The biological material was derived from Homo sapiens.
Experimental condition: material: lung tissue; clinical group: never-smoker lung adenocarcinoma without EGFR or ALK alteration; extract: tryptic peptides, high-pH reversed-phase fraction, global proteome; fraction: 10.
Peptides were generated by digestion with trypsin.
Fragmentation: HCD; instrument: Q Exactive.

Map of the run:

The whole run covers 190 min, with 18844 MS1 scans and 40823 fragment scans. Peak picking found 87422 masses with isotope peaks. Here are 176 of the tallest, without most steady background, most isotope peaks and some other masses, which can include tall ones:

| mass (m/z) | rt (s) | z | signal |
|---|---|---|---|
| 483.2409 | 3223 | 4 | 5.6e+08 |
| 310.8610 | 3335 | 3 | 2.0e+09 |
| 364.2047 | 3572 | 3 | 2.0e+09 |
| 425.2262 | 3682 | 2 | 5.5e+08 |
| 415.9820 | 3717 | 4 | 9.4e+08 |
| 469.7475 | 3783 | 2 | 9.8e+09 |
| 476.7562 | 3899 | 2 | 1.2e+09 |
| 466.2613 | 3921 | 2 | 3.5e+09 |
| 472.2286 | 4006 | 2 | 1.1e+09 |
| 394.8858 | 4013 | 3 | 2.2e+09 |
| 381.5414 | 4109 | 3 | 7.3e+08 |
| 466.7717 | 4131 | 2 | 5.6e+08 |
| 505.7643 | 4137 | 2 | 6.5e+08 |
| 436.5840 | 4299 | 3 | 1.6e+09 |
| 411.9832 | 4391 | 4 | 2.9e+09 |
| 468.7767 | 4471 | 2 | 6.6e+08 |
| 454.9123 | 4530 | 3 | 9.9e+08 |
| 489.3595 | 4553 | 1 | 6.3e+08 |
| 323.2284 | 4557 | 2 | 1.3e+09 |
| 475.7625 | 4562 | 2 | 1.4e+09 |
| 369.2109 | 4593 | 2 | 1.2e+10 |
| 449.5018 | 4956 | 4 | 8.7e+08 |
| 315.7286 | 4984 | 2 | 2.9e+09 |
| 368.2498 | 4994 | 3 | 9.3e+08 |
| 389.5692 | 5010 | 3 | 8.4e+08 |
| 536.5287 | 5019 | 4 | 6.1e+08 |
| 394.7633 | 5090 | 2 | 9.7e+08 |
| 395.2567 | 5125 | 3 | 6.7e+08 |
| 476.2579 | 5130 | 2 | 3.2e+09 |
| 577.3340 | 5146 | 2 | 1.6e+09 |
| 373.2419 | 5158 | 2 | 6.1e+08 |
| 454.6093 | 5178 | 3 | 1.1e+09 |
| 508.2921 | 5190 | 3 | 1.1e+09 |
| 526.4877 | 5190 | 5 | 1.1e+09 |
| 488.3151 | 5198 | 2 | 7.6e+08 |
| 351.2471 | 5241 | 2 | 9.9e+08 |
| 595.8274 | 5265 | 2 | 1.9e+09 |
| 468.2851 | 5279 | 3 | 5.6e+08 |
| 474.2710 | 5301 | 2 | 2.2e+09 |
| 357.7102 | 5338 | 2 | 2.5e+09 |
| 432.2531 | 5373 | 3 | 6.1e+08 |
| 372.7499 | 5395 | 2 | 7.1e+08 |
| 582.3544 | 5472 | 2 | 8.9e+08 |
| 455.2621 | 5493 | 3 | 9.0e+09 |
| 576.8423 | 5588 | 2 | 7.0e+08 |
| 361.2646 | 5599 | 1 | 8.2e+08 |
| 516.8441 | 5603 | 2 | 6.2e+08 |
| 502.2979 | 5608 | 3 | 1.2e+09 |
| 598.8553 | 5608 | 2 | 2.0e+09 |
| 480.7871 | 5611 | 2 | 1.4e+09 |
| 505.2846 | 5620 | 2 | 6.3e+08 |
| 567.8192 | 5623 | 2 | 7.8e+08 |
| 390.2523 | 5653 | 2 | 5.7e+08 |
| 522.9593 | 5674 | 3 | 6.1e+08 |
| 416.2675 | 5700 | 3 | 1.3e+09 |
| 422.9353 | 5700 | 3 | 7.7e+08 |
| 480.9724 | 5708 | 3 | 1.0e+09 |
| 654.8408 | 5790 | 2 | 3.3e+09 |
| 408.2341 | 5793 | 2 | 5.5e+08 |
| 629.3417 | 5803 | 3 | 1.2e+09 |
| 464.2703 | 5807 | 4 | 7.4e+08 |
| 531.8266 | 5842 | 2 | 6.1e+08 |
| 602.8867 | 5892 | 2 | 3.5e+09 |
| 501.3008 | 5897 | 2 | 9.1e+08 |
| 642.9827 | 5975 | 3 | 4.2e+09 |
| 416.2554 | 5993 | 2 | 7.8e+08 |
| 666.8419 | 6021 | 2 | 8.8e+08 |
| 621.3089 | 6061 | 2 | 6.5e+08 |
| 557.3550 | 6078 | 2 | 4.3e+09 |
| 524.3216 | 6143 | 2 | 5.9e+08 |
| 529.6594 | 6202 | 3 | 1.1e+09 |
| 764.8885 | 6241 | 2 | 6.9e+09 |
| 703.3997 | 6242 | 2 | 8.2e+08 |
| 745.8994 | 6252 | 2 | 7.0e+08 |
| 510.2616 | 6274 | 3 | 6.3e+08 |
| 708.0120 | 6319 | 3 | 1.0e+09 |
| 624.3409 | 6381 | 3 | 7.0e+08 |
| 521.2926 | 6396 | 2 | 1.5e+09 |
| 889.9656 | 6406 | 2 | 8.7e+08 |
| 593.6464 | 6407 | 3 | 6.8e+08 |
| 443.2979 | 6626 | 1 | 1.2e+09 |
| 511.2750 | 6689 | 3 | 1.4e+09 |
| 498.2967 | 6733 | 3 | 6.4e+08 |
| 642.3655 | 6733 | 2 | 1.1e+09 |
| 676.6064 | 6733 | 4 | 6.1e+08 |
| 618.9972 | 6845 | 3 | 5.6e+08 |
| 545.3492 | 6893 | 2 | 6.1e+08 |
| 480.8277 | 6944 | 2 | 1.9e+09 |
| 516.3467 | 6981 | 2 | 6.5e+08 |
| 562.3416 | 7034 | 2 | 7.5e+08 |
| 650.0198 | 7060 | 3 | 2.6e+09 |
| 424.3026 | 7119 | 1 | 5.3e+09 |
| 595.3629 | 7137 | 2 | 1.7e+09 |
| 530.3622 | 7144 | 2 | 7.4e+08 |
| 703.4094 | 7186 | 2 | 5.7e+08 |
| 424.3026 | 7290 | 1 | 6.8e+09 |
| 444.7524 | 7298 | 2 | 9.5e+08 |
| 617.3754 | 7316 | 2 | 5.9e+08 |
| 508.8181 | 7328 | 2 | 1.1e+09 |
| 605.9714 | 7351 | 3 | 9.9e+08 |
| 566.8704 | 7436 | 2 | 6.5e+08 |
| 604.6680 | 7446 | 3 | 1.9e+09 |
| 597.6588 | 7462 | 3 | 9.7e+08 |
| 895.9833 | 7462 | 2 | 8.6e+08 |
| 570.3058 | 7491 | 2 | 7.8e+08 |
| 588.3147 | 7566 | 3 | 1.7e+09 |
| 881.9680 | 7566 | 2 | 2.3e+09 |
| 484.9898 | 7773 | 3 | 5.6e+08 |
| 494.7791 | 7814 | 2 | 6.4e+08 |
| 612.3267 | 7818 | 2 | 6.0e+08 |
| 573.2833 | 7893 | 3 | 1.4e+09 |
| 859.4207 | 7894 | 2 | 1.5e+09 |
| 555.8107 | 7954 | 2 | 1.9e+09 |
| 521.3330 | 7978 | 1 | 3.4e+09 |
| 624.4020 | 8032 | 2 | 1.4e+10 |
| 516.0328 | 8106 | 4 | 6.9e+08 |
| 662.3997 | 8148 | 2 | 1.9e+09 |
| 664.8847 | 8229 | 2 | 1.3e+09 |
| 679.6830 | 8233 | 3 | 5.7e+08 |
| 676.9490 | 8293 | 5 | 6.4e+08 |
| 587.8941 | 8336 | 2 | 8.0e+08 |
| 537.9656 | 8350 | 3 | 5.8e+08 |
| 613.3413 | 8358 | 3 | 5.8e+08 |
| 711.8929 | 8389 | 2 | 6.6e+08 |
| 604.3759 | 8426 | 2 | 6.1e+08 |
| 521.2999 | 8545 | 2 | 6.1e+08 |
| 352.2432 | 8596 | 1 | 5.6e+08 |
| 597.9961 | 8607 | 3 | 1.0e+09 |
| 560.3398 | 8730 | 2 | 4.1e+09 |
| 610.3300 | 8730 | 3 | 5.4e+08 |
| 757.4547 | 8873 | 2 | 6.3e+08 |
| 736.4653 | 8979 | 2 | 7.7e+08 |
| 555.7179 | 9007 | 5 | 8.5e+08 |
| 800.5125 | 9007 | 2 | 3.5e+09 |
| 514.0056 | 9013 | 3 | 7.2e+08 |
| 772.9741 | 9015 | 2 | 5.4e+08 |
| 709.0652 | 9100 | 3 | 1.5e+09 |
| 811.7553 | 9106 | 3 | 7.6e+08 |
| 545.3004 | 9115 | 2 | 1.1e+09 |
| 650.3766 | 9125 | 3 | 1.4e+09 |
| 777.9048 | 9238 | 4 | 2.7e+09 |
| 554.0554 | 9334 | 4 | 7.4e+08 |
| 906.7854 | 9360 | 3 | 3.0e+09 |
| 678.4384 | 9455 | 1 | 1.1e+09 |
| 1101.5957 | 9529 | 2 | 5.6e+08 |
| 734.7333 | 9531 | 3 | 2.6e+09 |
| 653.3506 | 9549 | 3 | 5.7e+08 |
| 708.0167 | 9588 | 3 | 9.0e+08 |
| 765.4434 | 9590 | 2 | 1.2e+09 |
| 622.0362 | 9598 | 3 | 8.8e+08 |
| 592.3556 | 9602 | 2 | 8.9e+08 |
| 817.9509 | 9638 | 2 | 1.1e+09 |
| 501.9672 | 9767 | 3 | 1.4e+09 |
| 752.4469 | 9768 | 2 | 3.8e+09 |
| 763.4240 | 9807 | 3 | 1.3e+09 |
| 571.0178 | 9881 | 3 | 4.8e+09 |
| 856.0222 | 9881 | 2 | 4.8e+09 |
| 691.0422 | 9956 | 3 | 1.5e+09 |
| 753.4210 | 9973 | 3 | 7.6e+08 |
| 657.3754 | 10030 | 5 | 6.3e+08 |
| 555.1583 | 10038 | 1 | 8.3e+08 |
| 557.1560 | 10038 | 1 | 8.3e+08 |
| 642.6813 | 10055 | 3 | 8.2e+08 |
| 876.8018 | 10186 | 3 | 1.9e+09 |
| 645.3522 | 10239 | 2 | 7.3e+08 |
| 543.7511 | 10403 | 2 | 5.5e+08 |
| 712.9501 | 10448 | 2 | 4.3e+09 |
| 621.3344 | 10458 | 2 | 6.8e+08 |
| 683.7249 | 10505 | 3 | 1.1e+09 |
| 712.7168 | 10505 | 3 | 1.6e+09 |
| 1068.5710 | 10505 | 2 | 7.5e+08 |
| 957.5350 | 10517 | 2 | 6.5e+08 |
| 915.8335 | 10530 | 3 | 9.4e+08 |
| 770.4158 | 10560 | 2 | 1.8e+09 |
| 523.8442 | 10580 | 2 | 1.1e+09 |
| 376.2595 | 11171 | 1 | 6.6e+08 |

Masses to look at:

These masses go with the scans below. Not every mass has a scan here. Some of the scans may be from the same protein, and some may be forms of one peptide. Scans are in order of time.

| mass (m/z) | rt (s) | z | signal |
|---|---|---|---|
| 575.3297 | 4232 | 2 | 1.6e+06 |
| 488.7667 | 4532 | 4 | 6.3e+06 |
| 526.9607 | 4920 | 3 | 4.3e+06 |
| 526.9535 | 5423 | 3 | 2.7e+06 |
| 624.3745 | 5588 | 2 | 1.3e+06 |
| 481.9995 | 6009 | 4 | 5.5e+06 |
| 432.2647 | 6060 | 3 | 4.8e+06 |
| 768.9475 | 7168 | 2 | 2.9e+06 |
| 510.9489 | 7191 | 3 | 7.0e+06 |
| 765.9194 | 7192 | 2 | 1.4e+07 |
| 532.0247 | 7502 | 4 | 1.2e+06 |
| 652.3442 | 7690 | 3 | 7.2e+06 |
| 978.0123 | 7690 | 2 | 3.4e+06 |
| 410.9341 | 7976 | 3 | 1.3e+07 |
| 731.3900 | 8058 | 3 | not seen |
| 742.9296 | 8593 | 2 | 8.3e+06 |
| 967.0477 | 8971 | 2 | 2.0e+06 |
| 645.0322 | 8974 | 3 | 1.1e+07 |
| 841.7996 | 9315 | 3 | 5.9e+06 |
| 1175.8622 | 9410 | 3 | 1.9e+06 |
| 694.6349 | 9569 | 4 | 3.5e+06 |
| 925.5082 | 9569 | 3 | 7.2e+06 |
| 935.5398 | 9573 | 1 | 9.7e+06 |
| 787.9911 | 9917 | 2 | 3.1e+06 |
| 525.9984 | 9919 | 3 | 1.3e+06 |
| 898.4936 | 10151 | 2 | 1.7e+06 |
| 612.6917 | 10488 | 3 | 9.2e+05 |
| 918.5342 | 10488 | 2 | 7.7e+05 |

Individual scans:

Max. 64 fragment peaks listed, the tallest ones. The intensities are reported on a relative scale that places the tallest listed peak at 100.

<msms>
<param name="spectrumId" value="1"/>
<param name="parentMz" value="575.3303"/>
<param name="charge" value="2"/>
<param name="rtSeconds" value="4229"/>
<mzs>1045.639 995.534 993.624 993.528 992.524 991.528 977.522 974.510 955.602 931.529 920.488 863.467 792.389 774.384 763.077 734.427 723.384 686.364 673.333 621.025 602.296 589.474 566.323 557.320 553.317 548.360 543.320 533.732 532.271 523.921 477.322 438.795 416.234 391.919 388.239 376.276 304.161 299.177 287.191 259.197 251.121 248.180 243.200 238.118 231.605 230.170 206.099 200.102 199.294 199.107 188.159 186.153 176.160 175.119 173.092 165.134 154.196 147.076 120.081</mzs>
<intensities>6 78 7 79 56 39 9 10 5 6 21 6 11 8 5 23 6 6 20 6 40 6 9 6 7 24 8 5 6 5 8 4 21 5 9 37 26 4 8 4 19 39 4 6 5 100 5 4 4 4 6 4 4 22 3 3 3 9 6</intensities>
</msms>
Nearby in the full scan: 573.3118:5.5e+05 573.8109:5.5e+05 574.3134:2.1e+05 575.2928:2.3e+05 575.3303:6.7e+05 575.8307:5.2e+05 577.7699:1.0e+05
Possible identities:
1. (tmt)-GEGEATK(tmt)	0.95
From: Glucose-6-phosphate 1-dehydrogenase (G6PD, P11413)
Identified fragments:
376.28,y1 +K(tmt)
477.32,y2 +T
548.36,y3 +A
734.43,y5 +GE
863.47,y6 +E
287.19,b1 +(tmt)-G
416.23,b2 +E
602.30,b4 +GE
673.33,b5 +A
774.38,b6 +T
259.20,a1
388.24,a2
566.32,precursor-18^2
230.17,intact tag

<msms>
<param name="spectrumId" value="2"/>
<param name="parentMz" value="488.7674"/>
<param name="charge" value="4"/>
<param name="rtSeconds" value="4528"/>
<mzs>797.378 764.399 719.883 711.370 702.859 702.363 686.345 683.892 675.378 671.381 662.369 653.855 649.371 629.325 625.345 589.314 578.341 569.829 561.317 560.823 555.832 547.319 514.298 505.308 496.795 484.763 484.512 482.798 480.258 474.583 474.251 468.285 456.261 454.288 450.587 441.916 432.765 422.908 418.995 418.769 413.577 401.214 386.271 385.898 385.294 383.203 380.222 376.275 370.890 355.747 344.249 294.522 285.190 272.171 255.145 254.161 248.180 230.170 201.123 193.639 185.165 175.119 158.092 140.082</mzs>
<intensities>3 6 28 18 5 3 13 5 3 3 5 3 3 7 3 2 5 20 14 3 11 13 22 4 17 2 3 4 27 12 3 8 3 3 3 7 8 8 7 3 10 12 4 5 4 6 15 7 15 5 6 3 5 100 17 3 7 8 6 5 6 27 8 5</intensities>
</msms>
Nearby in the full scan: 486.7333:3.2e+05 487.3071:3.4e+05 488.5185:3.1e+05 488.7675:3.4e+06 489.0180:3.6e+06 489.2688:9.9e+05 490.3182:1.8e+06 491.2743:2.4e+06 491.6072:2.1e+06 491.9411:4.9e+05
Possible identities:
1. (tmt)-RPIREAGEQGDIEPR	0.99
From: Ras GTPase-activating protein-binding protein 1 (G3BP1, Q13283)
Identified fragments:
175.12,y1 +R
272.17,y2 +P
401.21,y3 +E
514.30,y4 +I
629.33,y5 +D
686.35,y6 +G
386.27,b1 +(tmt)-R
193.64,b1^2
294.52,b5^3
505.31,b7^2 +AG
569.83,b8^2 +E
380.22,b8^3
422.91,b9^3 +Q
662.37,b10^2 +G
441.92,b10^3
719.88,b11^2 +D
480.26,b11^3
158.09,y1-17
254.16,y2-18
255.15,y2-17
383.20,y3-18
797.38,y7-17
432.77,b5-17^2
468.29,b6-17^2
496.80,b7-17^2
560.82,b8-18^2
561.32,b8-17^2
625.35,b9-17^2
653.86,b10-17^2
711.37,b11-17^2
484.51,precursor-17^4
230.17,intact tag
484.76,precursor-17^4 13C

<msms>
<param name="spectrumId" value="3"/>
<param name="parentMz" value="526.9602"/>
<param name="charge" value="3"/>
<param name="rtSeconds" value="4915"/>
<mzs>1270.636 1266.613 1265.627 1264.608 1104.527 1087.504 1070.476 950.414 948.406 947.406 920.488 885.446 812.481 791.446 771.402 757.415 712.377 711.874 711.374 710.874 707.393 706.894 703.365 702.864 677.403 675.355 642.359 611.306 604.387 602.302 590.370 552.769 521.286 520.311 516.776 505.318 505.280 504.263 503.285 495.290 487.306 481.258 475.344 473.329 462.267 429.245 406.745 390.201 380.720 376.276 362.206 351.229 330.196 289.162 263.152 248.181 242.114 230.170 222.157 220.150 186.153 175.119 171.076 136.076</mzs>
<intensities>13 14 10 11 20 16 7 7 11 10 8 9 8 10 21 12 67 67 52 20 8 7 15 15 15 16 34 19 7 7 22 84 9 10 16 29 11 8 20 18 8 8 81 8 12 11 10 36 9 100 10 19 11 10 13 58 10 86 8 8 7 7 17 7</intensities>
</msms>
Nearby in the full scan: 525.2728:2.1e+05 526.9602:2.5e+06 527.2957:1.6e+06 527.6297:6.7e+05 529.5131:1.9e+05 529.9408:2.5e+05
Possible identities:
1. (tmt)-C(cam)LRENSDVK(tmt)	0.99
From: E3 ubiquitin-protein ligase RNF213 (RNF213, Q63HN8)
Identified fragments:
376.28,y1 +K(tmt)
475.34,y2 +V
590.37,y3 +D
677.40,y4 +S
791.45,y5 +N
920.49,y6 +E
390.20,b1 +(tmt)-C(cam)
503.29,b2 +L
330.20,b3^2 +R
1104.53,b7
552.77,b7^2
602.30,b8^2 +V
642.36,b3-17
771.40,b4-17
885.45,b5-17
1087.50,b7-17
362.21,a1
521.29,precursor-17^3
230.17,intact tag

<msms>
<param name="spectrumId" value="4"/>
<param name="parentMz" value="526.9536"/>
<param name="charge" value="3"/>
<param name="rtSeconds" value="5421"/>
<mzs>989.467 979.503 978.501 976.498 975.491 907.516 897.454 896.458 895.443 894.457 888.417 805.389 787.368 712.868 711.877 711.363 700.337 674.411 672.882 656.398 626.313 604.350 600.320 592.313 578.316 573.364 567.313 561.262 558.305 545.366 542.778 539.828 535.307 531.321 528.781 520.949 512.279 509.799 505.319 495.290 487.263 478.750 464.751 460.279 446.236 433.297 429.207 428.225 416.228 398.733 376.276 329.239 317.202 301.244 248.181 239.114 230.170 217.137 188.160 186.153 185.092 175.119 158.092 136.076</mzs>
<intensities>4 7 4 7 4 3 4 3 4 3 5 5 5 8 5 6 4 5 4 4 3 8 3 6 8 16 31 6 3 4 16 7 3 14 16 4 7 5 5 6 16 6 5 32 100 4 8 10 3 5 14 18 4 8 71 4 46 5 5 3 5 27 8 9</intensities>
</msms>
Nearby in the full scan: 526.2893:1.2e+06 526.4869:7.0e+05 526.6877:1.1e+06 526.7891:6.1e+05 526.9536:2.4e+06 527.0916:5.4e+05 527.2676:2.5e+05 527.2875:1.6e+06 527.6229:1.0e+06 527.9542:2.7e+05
Possible identities:
1. (tmt)-VMITTSRDPSSR	0.99
From: U3 small nucleolar ribonucleoprotein protein IMP4 (IMP4, Q96G21)
Identified fragments:
175.12,y1 +R
446.24,y4 +PSS
561.26,y5 +D
329.24,b1 +(tmt)-V
460.28,b2 +M
573.36,b3 +I
674.41,b4 +T
509.80,b7^2 +TSR
567.31,b8^2 +D
158.09,y1-17
428.23,y4-18
429.21,y4-17
700.34,y6-17
787.37,y7-17
888.42,y8-17
989.47,y9-17
656.40,b4-18
558.31,b8-18^2
301.24,a1
545.37,a3
520.95,precursor-18^3
185.09,int(PS)
230.17,intact tag

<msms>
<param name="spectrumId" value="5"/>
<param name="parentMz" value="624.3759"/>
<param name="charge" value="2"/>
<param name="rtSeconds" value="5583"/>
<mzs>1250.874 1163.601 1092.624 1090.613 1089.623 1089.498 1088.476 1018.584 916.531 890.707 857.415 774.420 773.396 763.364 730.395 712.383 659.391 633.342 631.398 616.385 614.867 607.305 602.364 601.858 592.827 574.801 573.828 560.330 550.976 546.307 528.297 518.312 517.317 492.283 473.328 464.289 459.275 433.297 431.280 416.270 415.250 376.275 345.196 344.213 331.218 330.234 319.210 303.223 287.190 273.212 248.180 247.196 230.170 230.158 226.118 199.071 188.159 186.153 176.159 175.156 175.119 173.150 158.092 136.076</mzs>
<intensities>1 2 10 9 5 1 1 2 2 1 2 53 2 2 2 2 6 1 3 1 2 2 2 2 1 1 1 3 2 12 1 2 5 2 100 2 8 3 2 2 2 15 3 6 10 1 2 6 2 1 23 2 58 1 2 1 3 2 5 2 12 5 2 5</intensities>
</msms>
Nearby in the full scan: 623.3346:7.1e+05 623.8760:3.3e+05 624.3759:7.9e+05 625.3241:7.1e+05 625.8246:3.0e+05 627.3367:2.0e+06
Possible identities:
1. (tmt)-TQSIDPK(tmt) picked at isotope +1	0.98
From: La-related protein 1B (LARP1B, Q659C4)
Identified fragments:
376.28,y1 +K(tmt)
473.33,y2 +P
916.53,y6
331.22,b1 +(tmt)-T
459.28,b2 +Q
546.31,b3 +S
659.39,b4 +I
774.42,b5 +D
528.30,b3-18
303.22,a1
431.28,a2
518.31,a3
631.40,a4
614.87,precursor-18^2
230.17,intact tag

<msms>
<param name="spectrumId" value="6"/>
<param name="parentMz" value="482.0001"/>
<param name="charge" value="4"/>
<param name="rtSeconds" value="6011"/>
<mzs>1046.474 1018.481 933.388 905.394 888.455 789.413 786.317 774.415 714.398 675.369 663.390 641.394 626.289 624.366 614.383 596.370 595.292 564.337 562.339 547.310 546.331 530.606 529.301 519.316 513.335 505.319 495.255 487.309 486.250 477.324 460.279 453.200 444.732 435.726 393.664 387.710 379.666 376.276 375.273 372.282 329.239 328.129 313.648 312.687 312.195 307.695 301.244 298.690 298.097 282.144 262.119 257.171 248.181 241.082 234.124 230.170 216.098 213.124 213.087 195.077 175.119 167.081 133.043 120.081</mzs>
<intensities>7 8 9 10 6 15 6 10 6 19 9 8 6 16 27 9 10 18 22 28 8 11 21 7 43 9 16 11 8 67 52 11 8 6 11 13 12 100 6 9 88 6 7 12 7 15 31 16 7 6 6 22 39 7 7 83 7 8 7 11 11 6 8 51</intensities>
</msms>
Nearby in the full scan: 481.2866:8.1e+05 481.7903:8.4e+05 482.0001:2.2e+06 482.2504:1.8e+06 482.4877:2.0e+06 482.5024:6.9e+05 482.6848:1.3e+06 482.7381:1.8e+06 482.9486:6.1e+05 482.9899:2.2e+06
Possible identities:
1. (tmt)-VMSQNFTNC(cam)HTK(tmt)	0.99
From: Ras GTPase-activating protein-binding protein 1 (G3BP1, Q13283)
Identified fragments:
376.28,y1 +K(tmt)
477.32,y2 +T
614.38,y3 +H
307.70,y3^2
774.42,y4 +C(cam)
387.71,y4^2
888.46,y5 +N
444.73,y5^2
495.26,y6^2 +T
329.24,b1 +(tmt)-V
460.28,b2 +M
547.31,b3 +S
675.37,b4 +Q
789.41,b5 +N
596.37,y3-18
298.69,y3-18^2
435.73,y5-18^2
486.25,y6-18^2
529.30,b3-18
301.24,a1
519.32,a3
216.10,int(SQ)
234.12,int(NF-28)
262.12,int(NF)
298.10,int(C(cam)H)
120.08,immonium F
133.04,immonium C(cam)
230.17,intact tag

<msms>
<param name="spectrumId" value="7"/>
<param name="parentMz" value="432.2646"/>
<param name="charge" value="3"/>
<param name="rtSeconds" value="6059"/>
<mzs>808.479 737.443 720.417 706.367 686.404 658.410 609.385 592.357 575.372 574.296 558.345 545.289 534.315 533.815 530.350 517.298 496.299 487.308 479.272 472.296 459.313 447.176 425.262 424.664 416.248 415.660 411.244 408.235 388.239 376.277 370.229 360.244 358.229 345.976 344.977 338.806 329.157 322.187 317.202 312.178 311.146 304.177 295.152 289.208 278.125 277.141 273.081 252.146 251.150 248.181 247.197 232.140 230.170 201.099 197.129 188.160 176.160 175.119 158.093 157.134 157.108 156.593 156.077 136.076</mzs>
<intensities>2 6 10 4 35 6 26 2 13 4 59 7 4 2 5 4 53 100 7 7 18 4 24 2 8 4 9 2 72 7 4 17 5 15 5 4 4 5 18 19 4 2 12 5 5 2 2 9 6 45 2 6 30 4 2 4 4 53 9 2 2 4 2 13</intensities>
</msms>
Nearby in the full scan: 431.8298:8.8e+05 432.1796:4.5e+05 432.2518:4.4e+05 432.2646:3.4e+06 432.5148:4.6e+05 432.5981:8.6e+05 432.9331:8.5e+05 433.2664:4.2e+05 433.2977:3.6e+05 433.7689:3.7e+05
Possible identities:
1. (tmt)-SAVAQIALHR	0.99
From: Semaphorin-3B (SEMA3B, Q13214)
Identified fragments:
175.12,y1 +R
312.18,y2 +H
156.59,y2^2
425.26,y3 +L
496.30,y4 +A
609.39,y5 +I
737.44,y6 +Q
808.48,y7 +A
317.20,b1 +(tmt)-S
388.24,b2 +A
487.31,b3 +V
558.35,b4 +A
686.40,b5 +Q
157.11,y1-18
158.09,y1-17
295.15,y2-17
408.24,y3-17
479.27,y4-17
592.36,y5-17
720.42,y6-17
370.23,b2-18
289.21,a1
360.24,a2
459.31,a3
530.35,a4
658.41,a5
251.15,int(LH)
322.19,int(ALH)
230.17,intact tag

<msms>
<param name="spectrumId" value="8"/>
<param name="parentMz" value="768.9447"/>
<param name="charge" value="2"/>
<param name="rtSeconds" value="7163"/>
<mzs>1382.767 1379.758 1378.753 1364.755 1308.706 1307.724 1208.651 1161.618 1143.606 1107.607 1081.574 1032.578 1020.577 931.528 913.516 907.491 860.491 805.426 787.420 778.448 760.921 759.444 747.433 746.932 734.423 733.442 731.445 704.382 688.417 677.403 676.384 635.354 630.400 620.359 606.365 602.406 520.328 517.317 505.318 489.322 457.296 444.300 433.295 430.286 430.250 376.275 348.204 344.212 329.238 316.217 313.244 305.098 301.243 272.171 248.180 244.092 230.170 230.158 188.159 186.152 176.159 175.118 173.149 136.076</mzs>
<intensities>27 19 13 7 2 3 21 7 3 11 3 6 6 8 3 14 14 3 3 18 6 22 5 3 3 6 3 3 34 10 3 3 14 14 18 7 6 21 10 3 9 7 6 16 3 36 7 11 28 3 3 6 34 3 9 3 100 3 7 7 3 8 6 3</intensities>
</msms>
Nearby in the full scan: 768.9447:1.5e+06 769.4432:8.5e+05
Possible identities:
1. (tmt)-VTSLETATEK(tmt)	0.99
From: Protein Daple (CCDC88C, Q9P219)
Identified fragments:
376.28,y1 +K(tmt)
505.32,y2 +E
606.37,y3 +T
677.40,y4 +A
778.45,y5 +T
907.49,y6 +E
1020.58,y7 +L
1107.61,y8 +S
1208.65,y9 +T
329.24,b1 +(tmt)-V
430.29,b2 +T
517.32,b3 +S
630.40,b4 +L
759.44,b5 +E
860.49,b6 +T
931.53,b7 +A
1032.58,b8 +T
1161.62,b9 +E
913.52,b7-18
1143.61,b9-18
301.24,a1
489.32,a3
602.41,a4
731.45,a5
230.17,intact tag

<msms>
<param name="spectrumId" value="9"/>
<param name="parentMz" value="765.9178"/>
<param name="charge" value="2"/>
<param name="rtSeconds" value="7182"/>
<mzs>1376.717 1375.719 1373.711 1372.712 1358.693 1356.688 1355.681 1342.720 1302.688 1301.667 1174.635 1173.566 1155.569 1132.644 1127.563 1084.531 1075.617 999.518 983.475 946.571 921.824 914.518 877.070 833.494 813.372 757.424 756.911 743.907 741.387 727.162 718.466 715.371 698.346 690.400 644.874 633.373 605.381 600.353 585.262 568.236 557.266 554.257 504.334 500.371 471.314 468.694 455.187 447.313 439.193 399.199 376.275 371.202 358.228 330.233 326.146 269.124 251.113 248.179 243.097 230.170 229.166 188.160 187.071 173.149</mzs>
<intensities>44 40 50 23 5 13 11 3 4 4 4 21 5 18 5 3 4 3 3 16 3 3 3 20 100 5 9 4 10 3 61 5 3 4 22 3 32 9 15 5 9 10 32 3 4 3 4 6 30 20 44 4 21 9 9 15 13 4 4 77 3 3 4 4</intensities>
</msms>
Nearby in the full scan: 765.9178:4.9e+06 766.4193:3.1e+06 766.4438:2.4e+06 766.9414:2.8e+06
Possible identities:
1. (ac)-AERGELDLTGAK(tmt)	0.99
From: General transcription factor IIF subunit 2 (GTF2F2, P13984)
Identified fragments:
376.28,y1 +K(tmt)
447.31,y2 +A
504.33,y3 +G
605.38,y4 +T
718.47,y5 +L
833.49,y6 +D
946.57,y7 +L
1075.62,y8 +E
1132.64,y9 +G
644.87,y10^2 +R
243.10,b2 +(ac)-AE
399.20,b3 +R
585.26,b5 +GE
698.35,b6 +L
813.37,b7 +D
1084.53,b10 +LTG
1155.57,b11 +A
439.19,b4-17
568.24,b5-17
371.20,a3
557.27,a5
1127.56,a11
756.91,precursor-18^2
187.07,int(GE)
230.17,intact tag

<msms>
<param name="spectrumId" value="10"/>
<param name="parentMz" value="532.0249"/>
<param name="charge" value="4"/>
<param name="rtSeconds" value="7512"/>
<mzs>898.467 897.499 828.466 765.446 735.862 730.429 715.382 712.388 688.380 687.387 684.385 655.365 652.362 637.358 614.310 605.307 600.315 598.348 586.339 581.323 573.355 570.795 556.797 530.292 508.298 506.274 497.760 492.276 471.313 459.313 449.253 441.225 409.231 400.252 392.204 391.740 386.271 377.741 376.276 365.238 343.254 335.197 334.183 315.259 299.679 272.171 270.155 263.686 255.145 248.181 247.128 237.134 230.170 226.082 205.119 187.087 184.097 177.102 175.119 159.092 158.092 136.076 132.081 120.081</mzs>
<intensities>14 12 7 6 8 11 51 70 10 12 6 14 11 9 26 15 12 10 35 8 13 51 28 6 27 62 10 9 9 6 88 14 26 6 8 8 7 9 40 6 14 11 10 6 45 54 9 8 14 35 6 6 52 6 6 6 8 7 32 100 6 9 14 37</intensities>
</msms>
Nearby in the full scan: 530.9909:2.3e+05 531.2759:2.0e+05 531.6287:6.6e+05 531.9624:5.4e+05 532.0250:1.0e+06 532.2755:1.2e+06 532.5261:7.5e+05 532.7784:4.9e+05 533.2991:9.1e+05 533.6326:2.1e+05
Possible identities:
1. (tmt)-RPDALDNESWGFVHPR	0.99
From: Reticulophagy regulator 3 (RETREG3, Q86VR2)
Identified fragments:
175.12,y1 +R
272.17,y2 +P
409.23,y3 +H
205.12,y3^2
508.30,y4 +V
655.37,y5 +F
712.39,y6 +G
898.47,y7 +W
386.27,b1 +(tmt)-R
598.35,b3 +PD
299.68,b3^2
335.20,b4^2 +A
391.74,b5^2 +L
897.50,b6 +D
449.25,b6^2
506.27,b7^2 +N
570.80,b8^2 +E
614.31,b9^2 +S
735.86,b11^2 +WG
158.09,y1-17
255.15,y2-17
392.20,y3-17
441.23,y7-17^2
581.32,b3-17
652.36,b4-17
765.45,b5-17
497.76,b7-17^2
605.31,b9-18^2
237.13,int(VH)
120.08,immonium F
159.09,immonium W
230.17,intact tag

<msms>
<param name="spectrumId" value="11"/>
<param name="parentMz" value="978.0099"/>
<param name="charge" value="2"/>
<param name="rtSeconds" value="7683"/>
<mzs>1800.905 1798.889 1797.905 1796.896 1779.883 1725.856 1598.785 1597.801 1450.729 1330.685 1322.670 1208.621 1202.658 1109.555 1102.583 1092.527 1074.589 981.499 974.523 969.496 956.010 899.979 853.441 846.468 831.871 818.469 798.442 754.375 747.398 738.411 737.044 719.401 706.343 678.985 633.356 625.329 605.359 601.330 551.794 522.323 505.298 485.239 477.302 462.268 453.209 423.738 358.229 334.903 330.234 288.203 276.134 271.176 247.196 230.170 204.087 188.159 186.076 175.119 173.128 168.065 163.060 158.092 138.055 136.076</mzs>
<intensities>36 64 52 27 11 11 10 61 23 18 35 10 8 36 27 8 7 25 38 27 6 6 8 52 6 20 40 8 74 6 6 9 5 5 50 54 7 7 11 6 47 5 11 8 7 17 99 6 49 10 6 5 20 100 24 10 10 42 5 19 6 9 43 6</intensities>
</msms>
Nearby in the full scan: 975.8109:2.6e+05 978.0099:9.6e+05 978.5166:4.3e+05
Possible identities:
1. (tmt)-QFQNVQQVEYSSIR	0.99
From: E3 ubiquitin-protein ligase RNF213 (RNF213, Q63HN8)
Identified fragments:
175.12,y1 +R
288.20,y2 +I
462.27,y4 +SS
625.33,y5 +Y
754.38,y6 +E
853.44,y7 +V
981.50,y8 +Q
1109.56,y9 +Q
1208.62,y10 +V
1322.67,y11 +N
1450.73,y12 +Q
1597.80,y13 +F
358.23,b1 +(tmt)-Q
505.30,b2 +F
633.36,b3 +Q
747.40,b4 +N
846.47,b5 +V
974.52,b6 +Q
1102.58,b7 +Q
1330.69,b9 +VE
158.09,y1-17
271.18,y2-17
1092.53,y9-17
330.23,a1
477.30,a2
605.36,a3
719.40,a4
818.47,a5
1074.59,a7
969.50,precursor-17^2
276.13,int(FQ)
485.24,int(QQVE)
136.08,immonium Y
230.17,intact tag

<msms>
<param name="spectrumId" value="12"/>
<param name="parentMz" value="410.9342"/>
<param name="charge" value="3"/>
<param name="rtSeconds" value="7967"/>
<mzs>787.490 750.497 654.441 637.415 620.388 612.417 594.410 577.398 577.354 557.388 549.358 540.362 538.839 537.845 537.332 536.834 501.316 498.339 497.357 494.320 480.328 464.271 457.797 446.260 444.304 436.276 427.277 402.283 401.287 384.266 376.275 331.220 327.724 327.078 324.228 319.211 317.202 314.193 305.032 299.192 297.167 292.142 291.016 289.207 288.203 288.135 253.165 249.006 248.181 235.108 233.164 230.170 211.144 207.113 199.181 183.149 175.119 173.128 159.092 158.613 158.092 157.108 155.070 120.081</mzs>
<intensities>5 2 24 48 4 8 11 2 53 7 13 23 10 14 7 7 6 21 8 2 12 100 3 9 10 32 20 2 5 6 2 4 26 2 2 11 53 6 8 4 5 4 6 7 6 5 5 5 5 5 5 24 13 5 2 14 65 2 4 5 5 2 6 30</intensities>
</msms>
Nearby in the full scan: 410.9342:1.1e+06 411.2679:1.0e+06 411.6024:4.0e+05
Possible identities:
1. (tmt)-SFLPLIRR	0.99
From: D-beta-hydroxybutyrate dehydrogenase, mitochondrial (BDH1, Q02338)
Identified fragments:
175.12,y1 +R
331.22,y2 +R
444.30,y3 +I
557.39,y4 +L
654.44,y5 +P
327.72,y5^2
384.27,y6^2 +L
457.80,y7^2 +F
317.20,b1 +(tmt)-S
464.27,b2 +F
577.35,b3 +L
787.49,b5 +PL
157.11,y1-18
158.09,y1-17
314.19,y2-17
427.28,y3-17
540.36,y4-17
637.42,y5-17
319.21,y5-17^2
750.50,y6-17
446.26,b2-18
289.21,a1
436.28,a2
549.36,a3
183.15,int(LP-28)
211.14,int(LP)
324.23,int(LPL)
480.33,int(PLIR)
120.08,immonium F
230.17,intact tag

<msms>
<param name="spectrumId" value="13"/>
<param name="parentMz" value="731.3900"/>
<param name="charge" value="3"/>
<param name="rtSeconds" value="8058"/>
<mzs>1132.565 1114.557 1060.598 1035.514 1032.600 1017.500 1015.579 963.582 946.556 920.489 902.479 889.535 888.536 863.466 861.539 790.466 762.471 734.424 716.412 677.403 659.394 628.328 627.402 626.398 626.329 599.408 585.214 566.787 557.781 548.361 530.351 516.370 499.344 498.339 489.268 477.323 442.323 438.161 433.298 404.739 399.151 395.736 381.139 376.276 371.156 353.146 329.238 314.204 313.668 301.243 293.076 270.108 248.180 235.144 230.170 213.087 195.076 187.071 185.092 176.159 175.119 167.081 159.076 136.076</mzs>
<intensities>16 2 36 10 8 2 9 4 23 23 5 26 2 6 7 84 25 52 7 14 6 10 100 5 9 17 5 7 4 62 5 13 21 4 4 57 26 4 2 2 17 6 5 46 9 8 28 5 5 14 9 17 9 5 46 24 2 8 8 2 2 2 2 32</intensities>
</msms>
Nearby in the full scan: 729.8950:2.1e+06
Against scan 1, the neutral mass is about 1042.50 Da heavier. The peaks in common include that scan's y1, y2, y3, y5 and y6.
Possible identities:
1. (tmt)-VLGQYVGNPDGEGEATK(tmt)	0.99
From: Glucose-6-phosphate 1-dehydrogenase (G6PD, P11413)
Identified fragments:
376.28,y1 +K(tmt)
477.32,y2 +T
548.36,y3 +A
677.40,y4 +E
734.42,y5 +G
863.47,y6 +E
920.49,y7 +G
1035.51,y8 +D
1132.57,y9 +P
566.79,y9^2
329.24,b1 +(tmt)-V
442.32,b2 +L
499.34,b3 +G
627.40,b4 +Q
790.47,b5 +Y
889.54,b6 +V
946.56,b7 +G
1060.60,b8 +N
530.35,y3-18
659.39,y4-18
716.41,y5-18
902.48,y7-18
1017.50,y8-18
1114.56,y9-18
557.78,y9-18^2
301.24,a1
599.41,a4
762.47,a5
861.54,a6
1032.60,a8
159.08,int(GE-28)
185.09,int(PD-28)
187.07,int(GE)
213.09,int(PD)
270.11,int(PDG)
399.15,int(PDGE)
585.21,int(PDGEGE)
136.08,immonium Y
230.17,intact tag

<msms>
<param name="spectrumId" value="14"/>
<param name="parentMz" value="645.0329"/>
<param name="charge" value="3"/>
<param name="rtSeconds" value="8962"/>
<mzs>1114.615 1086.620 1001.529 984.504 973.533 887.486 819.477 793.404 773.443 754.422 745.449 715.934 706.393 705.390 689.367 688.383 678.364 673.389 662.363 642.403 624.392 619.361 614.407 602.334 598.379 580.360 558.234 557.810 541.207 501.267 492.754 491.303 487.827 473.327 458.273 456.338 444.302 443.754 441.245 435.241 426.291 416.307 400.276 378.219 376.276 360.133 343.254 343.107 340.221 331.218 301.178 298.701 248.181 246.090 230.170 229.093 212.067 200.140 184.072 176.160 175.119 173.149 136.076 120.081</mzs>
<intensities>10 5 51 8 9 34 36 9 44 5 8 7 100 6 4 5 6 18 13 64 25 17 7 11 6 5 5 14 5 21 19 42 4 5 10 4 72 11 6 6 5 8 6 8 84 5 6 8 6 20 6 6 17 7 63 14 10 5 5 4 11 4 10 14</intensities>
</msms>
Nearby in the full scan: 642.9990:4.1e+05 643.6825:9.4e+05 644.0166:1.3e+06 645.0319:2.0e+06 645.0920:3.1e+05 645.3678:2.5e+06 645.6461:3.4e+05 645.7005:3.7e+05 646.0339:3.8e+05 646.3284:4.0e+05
Possible identities:
1. (tmt)-TLPTMNNLISQDK(tmt)	0.99
From: E3 ubiquitin-protein ligase RNF213 (RNF213, Q63HN8)
Identified fragments:
376.28,y1 +K(tmt)
491.30,y2 +D
619.36,y3 +Q
706.39,y4 +S
819.48,y5 +I
331.22,b1 +(tmt)-T
444.30,b2 +L
642.40,b4 +PT
773.44,b5 +M
887.49,b6 +N
1001.53,b7 +N
1114.62,b8 +L
602.33,y3-17
301.18,y3-18^2
688.38,y4-18
689.37,y4-17
458.27,y6-17^2
426.29,b2-18
624.39,b4-18
984.50,b7-17
416.31,a2
614.41,a4
745.45,a5
973.53,a7
1086.62,a8
229.09,int(NN)
246.09,int(MN)
360.13,int(MNN)
558.23,int(PTMNN)
230.17,intact tag

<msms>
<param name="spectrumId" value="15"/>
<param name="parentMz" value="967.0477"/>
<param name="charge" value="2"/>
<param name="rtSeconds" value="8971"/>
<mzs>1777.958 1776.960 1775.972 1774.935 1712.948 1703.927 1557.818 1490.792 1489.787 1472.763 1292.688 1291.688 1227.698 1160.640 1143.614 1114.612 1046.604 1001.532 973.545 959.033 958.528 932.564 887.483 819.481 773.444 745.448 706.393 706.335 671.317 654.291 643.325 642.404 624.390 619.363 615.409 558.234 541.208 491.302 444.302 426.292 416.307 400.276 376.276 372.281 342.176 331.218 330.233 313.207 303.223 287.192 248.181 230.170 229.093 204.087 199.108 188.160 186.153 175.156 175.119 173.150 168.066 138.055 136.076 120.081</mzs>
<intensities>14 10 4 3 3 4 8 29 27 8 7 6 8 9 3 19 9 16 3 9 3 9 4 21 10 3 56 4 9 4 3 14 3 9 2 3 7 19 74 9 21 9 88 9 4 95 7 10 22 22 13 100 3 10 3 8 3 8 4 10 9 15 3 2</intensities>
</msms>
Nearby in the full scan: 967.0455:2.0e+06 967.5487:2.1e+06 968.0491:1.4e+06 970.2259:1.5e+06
The same neutral mass as scan 14, at another charge and at about the same time. Shared peaks include that scan's b6, b7, b8, y1, y2, y3, y4 and y5.
Possible identities:
1. (tmt)-TLPTMNNLISQDK(tmt)	0.99
From: E3 ubiquitin-protein ligase RNF213 (RNF213, Q63HN8)
Identified fragments:
376.28,y1 +K(tmt)
491.30,y2 +D
619.36,y3 +Q
706.39,y4 +S
819.48,y5 +I
932.56,y6 +L
1046.60,y7 +N
1160.64,y8 +N
1291.69,y9 +M
1489.79,y11 +PT
331.22,b1 +(tmt)-T
444.30,b2 +L
642.40,b4 +PT
773.44,b5 +M
887.48,b6 +N
1001.53,b7 +N
1114.61,b8 +L
1227.70,b9 +I
1557.82,b12 +SQD
1143.61,y8-17
1472.76,y11-17
426.29,b2-18
624.39,b4-18
303.22,a1
416.31,a2
745.45,a5
958.53,precursor-17^2
199.11,int(PT)
229.09,int(NN)
342.18,int(NNL)
558.23,int(PTMNN)
671.32,int(PTMNNL)
230.17,intact tag
1292.69,y9 13C
1490.79,y11 13C

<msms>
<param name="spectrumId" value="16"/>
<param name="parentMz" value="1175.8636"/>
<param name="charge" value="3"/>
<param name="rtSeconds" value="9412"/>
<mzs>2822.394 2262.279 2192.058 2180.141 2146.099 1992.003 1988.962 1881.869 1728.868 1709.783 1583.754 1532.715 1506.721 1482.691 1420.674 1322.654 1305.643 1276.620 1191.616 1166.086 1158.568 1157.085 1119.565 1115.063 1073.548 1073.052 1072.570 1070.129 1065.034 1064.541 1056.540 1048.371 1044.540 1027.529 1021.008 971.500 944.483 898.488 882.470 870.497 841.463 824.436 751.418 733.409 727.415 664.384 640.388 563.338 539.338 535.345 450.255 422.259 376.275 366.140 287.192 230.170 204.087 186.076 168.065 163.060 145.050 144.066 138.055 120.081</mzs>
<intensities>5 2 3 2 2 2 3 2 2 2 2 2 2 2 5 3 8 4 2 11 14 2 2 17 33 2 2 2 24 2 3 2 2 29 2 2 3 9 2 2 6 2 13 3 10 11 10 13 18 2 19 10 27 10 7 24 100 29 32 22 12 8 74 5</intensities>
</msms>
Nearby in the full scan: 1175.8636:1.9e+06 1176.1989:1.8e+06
Possible identities:
1. (tmt)-GYLTSFEMFN(HexNAc2Hex6)STYK(tmt) picked at isotope +1	0.90
From: Nucleoside diphosphate phosphatase ENTPD5 (ENTPD5, O75356)
Identified fragments:
376.28,y1 +K(tmt)
539.34,y2 +Y
640.39,y3 +T
727.42,y4 +S
841.46,y5 +N
1119.57,y7 +MF
1583.75,y11
287.19,b1 +(tmt)-G
450.26,b2 +Y
563.34,b3 +L
664.38,b4 +T
751.42,b5 +S
898.49,b6 +F
1027.53,b7 +E
1158.57,b8 +M
1305.64,b9 +F
1506.72,b11 +NS
824.44,y5-17
971.50,y6-17
733.41,b5-18
422.26,a2
535.35,a3
870.50,a6
138.06,HexNAc fragment oxonium
144.07,HexNAc fragment oxonium
168.07,HexNAc-2H2O oxonium
186.08,HexNAc-H2O oxonium
204.09,HexNAc oxonium
366.14,HexHexNAc oxonium
1073.55,Y0^2
1276.62,Y2^2
2146.10,Y0
120.08,immonium F
230.17,intact tag

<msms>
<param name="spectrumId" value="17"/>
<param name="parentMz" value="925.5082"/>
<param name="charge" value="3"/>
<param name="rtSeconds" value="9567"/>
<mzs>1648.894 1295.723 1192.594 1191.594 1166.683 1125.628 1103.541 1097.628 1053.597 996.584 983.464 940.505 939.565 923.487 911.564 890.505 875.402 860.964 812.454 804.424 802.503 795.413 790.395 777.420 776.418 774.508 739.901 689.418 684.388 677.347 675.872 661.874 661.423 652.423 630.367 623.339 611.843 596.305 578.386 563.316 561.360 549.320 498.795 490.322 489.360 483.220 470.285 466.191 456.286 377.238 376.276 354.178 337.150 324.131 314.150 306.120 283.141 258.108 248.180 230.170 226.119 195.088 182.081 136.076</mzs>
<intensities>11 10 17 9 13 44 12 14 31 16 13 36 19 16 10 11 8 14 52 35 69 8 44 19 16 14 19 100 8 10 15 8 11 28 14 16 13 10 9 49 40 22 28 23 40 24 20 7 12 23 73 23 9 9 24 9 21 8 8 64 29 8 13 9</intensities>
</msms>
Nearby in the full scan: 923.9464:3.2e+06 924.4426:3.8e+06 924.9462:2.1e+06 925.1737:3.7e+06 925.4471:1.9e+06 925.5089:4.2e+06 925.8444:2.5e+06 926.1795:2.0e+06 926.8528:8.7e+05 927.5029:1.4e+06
Possible identities:
1. (tmt)-FLAQLHGEPQQELLQC(cam)YLK(tmt) picked at isotope +1	0.99
From: E3 ubiquitin-protein ligase RNF213 (RNF213, Q63HN8)
Identified fragments:
376.28,y1 +K(tmt)
489.36,y2 +L
652.42,y3 +Y
812.45,y4 +C(cam)
940.51,y5 +Q
1053.60,y6 +L
1166.68,y7 +L
1295.72,y8 +E
776.42,y10^2 +QQ
1648.89,y11 +P
377.24,b1 +(tmt)-F
490.32,b2 +L
561.36,b3 +A
689.42,b4 +Q
802.50,b5 +L
939.57,b6 +H
470.29,b6^2
996.58,b7 +G
498.80,b7^2
1125.63,b8 +E
563.32,b8^2
611.84,b9^2 +P
675.87,b10^2 +Q
739.90,b11^2 +Q
804.42,b12^2 +E
860.96,b13^2 +L
923.49,y5-17
661.42,a4
774.51,a5
911.56,a6
1097.63,a8
195.09,int(HG)
226.12,int(PQ)
258.11,int(QE)
306.12,int(HGE-18)
324.13,int(HGE)
354.18,int(PQQ)
483.22,int(EPQQ)
596.31,int(PQQEL)
136.08,immonium Y
230.17,intact tag

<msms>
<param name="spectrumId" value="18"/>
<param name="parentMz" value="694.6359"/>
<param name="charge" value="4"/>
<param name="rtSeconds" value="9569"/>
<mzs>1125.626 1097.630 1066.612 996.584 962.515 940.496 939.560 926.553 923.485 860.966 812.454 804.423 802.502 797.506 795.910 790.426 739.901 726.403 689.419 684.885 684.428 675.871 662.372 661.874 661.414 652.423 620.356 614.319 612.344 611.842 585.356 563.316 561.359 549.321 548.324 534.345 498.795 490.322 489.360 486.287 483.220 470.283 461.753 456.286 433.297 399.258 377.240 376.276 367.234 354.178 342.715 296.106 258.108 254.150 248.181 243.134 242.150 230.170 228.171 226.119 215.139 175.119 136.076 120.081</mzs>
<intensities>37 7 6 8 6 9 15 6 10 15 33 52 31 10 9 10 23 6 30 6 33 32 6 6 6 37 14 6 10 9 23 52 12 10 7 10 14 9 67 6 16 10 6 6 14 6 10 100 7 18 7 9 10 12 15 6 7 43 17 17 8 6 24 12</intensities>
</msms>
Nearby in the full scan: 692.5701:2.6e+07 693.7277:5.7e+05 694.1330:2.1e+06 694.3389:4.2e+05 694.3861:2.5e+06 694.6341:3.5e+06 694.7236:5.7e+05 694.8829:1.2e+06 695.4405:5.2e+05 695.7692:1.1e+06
Possible identities:
1. (tmt)-FLAQLHGEPQQELLQC(cam)YLK(tmt) picked at isotope +2	0.99
From: E3 ubiquitin-protein ligase RNF213 (RNF213, Q63HN8)
Identified fragments:
376.28,y1 +K(tmt)
489.36,y2 +L
652.42,y3 +Y
812.45,y4 +C(cam)
377.24,b1 +(tmt)-F
490.32,b2 +L
561.36,b3 +A
689.42,b4 +Q
802.50,b5 +L
939.56,b6 +H
470.28,b6^2
996.58,b7 +G
498.80,b7^2
1125.63,b8 +E
563.32,b8^2
611.84,b9^2 +P
675.87,b10^2 +Q
739.90,b11^2 +Q
804.42,b12^2 +E
860.97,b13^2 +L
923.49,y5-17
795.91,b12-17^2
1097.63,a8
215.14,int(EL-28)
226.12,int(PQ)
242.15,int(QL)
243.13,int(EL)
258.11,int(QE)
354.18,int(PQQ)
483.22,int(EPQQ)
120.08,immonium F
136.08,immonium Y
230.17,intact tag
612.34,b9^2 13C

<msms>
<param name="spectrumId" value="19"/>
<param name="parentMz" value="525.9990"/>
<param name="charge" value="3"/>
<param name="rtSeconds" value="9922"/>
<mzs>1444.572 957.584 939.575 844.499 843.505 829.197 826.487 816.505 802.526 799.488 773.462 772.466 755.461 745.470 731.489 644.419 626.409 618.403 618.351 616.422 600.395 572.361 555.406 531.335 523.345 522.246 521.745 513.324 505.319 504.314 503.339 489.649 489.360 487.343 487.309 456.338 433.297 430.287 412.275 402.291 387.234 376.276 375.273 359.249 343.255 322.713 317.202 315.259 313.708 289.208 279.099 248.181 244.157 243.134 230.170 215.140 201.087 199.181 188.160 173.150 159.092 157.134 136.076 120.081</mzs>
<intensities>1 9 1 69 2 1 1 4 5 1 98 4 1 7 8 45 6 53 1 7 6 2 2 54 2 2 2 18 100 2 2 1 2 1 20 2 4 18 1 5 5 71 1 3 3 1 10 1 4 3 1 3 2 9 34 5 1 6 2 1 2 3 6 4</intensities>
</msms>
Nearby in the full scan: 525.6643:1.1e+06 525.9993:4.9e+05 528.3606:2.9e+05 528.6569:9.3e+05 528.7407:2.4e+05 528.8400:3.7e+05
Possible identities:
1. (tmt)-SLTLEALLEK(tmt) picked at isotope +1	0.99
From: tRNA (32-2'-O)-methyltransferase regulator THADA (THADA, Q6YHU6)
Identified fragments:
376.28,y1 +K(tmt)
505.32,y2 +E
618.40,y3 +L
731.49,y4 +L
802.53,y5 +A
317.20,b1 +(tmt)-S
430.29,b2 +L
531.34,b3 +T
644.42,b4 +L
773.46,b5 +E
844.50,b6 +A
957.58,b7 +L
359.25,y1-17
487.31,y2-18
244.16,y2-18^2
600.40,y3-18
412.28,b2-18
513.32,b3-18
626.41,b4-18
826.49,b6-18
939.58,b7-18
289.21,a1
402.29,a2
503.34,a3
616.42,a4
745.47,a5
816.51,a6
201.09,int(EA)
215.14,int(LT)
243.13,int(LE)
230.17,intact tag

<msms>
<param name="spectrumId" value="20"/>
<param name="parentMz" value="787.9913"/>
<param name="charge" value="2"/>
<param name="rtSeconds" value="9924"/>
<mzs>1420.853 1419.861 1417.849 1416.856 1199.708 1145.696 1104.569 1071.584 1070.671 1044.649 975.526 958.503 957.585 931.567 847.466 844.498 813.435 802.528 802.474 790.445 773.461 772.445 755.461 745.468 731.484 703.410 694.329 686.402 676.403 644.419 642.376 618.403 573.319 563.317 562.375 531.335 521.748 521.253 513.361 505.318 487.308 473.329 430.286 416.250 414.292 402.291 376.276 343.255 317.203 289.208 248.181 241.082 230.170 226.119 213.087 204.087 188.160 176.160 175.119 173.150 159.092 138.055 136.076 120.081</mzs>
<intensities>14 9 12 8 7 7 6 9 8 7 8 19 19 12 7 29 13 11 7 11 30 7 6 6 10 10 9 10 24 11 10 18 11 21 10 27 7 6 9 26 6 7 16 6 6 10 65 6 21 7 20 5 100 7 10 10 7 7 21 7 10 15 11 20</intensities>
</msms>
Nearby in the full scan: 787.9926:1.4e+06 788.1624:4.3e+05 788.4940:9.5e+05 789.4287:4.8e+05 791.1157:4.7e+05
Possible identities:
1. (tmt)-SLTLEALLEK(tmt)	0.99
From: tRNA (32-2'-O)-methyltransferase regulator THADA (THADA, Q6YHU6)
Identified fragments:
376.28,y1 +K(tmt)
505.32,y2 +E
618.40,y3 +L
731.48,y4 +L
802.53,y5 +A
931.57,y6 +E
1044.65,y7 +L
1145.70,y8 +T
317.20,b1 +(tmt)-S
430.29,b2 +L
531.34,b3 +T
644.42,b4 +L
773.46,b5 +E
844.50,b6 +A
957.59,b7 +L
1070.67,b8 +L
1199.71,b9 +E
487.31,y2-18
289.21,a1
402.29,a2
745.47,a5
230.17,intact tag
Further peaks fit a co-eluting peptide: (tmt)-WFLNGQEETAGVVSTNLIR [z=3] - y1 175.12, b2 563.32, b3 676.40, y6 703.41, b4 790.45, y7 802.47, b5 847.47, b6 975.53, b7 1104.57

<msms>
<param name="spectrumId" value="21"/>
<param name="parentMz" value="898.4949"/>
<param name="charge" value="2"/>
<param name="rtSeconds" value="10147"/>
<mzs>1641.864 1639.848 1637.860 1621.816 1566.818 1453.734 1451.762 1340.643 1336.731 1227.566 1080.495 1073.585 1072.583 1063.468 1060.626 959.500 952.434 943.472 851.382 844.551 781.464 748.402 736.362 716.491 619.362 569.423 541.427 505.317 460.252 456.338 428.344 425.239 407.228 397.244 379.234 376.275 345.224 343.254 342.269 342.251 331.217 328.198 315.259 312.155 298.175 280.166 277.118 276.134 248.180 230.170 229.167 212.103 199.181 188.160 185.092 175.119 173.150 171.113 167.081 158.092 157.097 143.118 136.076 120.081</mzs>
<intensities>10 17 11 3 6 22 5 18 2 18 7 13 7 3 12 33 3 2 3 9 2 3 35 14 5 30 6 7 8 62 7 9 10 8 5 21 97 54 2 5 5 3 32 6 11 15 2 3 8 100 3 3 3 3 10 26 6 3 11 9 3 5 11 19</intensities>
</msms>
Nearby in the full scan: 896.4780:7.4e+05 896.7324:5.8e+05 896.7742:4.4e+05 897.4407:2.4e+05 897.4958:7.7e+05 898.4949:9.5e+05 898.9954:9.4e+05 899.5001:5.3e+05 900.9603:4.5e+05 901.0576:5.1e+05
Possible identities:
1. (tmt)-ILIFQTDFEDGIR	0.99
From: E3 ubiquitin-protein ligase RNF213 (RNF213, Q63HN8)
Identified fragments:
175.12,y1 +R
345.22,y3 +GI
460.25,y4 +D
736.36,y6 +FE
851.38,y7 +D
952.43,y8 +T
1080.50,y9 +Q
1227.57,y10 +F
1340.64,y11 +I
1453.73,y12 +L
343.25,b1 +(tmt)-I
456.34,b2 +L
569.42,b3 +I
716.49,b4 +F
844.55,b5 +Q
1060.63,b7 +TD
1336.73,b9 +FE
1451.76,b10 +D
158.09,y1-17
328.20,y3-17
1063.47,y9-17
315.26,a1
428.34,a2
541.43,a3
143.12,int(GI-28)
171.11,int(GI)
276.13,int(FQ)
277.12,int(FE)
120.08,immonium F
230.17,intact tag

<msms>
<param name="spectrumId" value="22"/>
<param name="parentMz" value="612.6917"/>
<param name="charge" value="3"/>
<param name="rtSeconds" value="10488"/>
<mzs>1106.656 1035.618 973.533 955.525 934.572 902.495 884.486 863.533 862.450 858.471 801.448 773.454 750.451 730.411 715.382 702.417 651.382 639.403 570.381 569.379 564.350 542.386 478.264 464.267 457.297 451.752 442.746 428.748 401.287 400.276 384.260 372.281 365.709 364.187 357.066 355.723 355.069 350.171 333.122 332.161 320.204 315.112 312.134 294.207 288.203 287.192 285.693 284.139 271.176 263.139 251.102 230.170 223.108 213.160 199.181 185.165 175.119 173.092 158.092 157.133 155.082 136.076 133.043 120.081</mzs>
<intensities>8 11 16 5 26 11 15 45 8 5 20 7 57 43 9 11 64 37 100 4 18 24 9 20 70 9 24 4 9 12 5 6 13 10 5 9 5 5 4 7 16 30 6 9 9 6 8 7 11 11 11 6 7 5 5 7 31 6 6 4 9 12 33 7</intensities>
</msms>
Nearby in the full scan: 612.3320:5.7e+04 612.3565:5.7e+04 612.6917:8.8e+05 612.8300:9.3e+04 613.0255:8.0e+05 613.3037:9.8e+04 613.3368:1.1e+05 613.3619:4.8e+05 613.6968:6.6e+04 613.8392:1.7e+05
Possible identities:
1. (tmt)-GLGLC(cam)ATALVSYLIR	0.99
From: E3 ubiquitin-protein ligase RNF213 (RNF213, Q63HN8)
Identified fragments:
175.12,y1 +R
288.20,y2 +I
401.29,y3 +L
564.35,y4 +Y
651.38,y5 +S
750.45,y6 +V
863.53,y7 +L
934.57,y8 +A
1035.62,y9 +T
1106.66,y10 +A
287.19,b1 +(tmt)-G
400.28,b2 +L
457.30,b3 +G
570.38,b4 +L
730.41,b5 +C(cam)
801.45,b6 +A
902.50,b7 +T
973.53,b8 +A
158.09,y1-17
271.18,y2-17
384.26,y3-17
884.49,b7-18
955.53,b8-18
372.28,a2
542.39,a4
702.42,a5
773.45,a6
155.08,int(AT-18)
173.09,int(AT)
185.17,int(LV-28)
213.16,int(LV)
223.11,int(SY-28)
251.10,int(SY)
315.11,int(C(cam)AT-18)
332.16,int(VSY-18)
333.12,int(C(cam)AT)
350.17,int(VSY)
364.19,int(SYL)
133.04,immonium C(cam)
136.08,immonium Y
230.17,intact tag

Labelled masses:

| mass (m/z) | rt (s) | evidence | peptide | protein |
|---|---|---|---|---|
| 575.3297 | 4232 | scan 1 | (tmt)-GEGEATK(tmt) | G6PD |
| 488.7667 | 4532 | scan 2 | (tmt)-RPIREAGEQGDIEPR | G3BP1 |
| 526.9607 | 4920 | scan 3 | (tmt)-C(cam)LRENSDVK(tmt) | RNF213 |
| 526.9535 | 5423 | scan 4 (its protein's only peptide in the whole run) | (tmt)-VMITTSRDPSSR | IMP4 (rests on one peptide) |
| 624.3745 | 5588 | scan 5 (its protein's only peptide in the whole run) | (tmt)-TQSIDPK(tmt) picked at isotope +1 | LARP1B (rests on one peptide) |
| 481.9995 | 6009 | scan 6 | (tmt)-VMSQNFTNC(cam)HTK(tmt) | G3BP1 |
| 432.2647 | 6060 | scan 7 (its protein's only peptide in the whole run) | (tmt)-SAVAQIALHR | SEMA3B (rests on one peptide) |
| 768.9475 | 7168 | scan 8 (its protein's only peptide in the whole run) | (tmt)-VTSLETATEK(tmt) | CCDC88C (rests on one peptide) |
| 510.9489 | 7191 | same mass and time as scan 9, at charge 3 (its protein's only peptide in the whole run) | (ac)-AERGELDLTGAK(tmt) | GTF2F2 (rests on one peptide) |
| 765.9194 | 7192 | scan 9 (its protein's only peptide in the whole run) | (ac)-AERGELDLTGAK(tmt) | GTF2F2 (rests on one peptide) |
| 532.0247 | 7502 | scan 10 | (tmt)-RPDALDNESWGFVHPR | RETREG3 |
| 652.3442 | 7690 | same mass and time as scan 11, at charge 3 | (tmt)-QFQNVQQVEYSSIR | RNF213 |
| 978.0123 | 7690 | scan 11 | (tmt)-QFQNVQQVEYSSIR | RNF213 |
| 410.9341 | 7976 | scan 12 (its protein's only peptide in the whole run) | (tmt)-SFLPLIRR | BDH1 (rests on one peptide) |
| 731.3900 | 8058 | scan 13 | (tmt)-VLGQYVGNPDGEGEATK(tmt) | G6PD |
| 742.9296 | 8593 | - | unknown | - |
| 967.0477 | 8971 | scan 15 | (tmt)-TLPTMNNLISQDK(tmt) | RNF213 |
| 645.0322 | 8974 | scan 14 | (tmt)-TLPTMNNLISQDK(tmt) | RNF213 |
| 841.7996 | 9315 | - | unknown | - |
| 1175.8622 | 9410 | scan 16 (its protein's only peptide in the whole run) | (tmt)-GYLTSFEMFN(HexNAc2Hex6)STYK(tmt) picked at isotope +1 | ENTPD5 (rests on one peptide) |
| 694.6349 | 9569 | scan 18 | (tmt)-FLAQLHGEPQQELLQC(cam)YLK(tmt) picked at isotope +2 | RNF213 |
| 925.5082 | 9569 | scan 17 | (tmt)-FLAQLHGEPQQELLQC(cam)YLK(tmt) picked at isotope +1 | RNF213 |
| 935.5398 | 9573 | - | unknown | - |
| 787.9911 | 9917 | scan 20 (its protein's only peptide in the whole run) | (tmt)-SLTLEALLEK(tmt) | THADA (rests on one peptide) |
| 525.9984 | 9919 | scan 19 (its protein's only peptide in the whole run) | (tmt)-SLTLEALLEK(tmt) picked at isotope +1 | THADA (rests on one peptide) |
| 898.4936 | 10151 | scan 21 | (tmt)-ILIFQTDFEDGIR | RNF213 |
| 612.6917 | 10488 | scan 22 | (tmt)-GLGLC(cam)ATALVSYLIR | RNF213 |
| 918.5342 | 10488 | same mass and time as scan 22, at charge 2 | (tmt)-GLGLC(cam)ATALVSYLIR | RNF213 |

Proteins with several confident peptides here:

- Scans 1 and 13: 2 peptides of Glucose-6-phosphate 1-dehydrogenase (G6PD, P11413). These scans cover residues 304-320 of its 515 residues.
- Scans 2 and 6: 2 peptides of Ras GTPase-activating protein-binding protein 1 (G3BP1, Q13283). These scans cover residues 65-76 and 317-331 of its 466 residues.
- Scans 3, 11, 14, 15, 17, 18, 21 and 22: 6 peptides of E3 ubiquitin-protein ligase RNF213 (RNF213, Q63HN8). These scans cover residues 3374-3386, 3751-3769, 3958-3966, 4695-4707, 4797-4810 and 4875-4889 of its 5207 residues.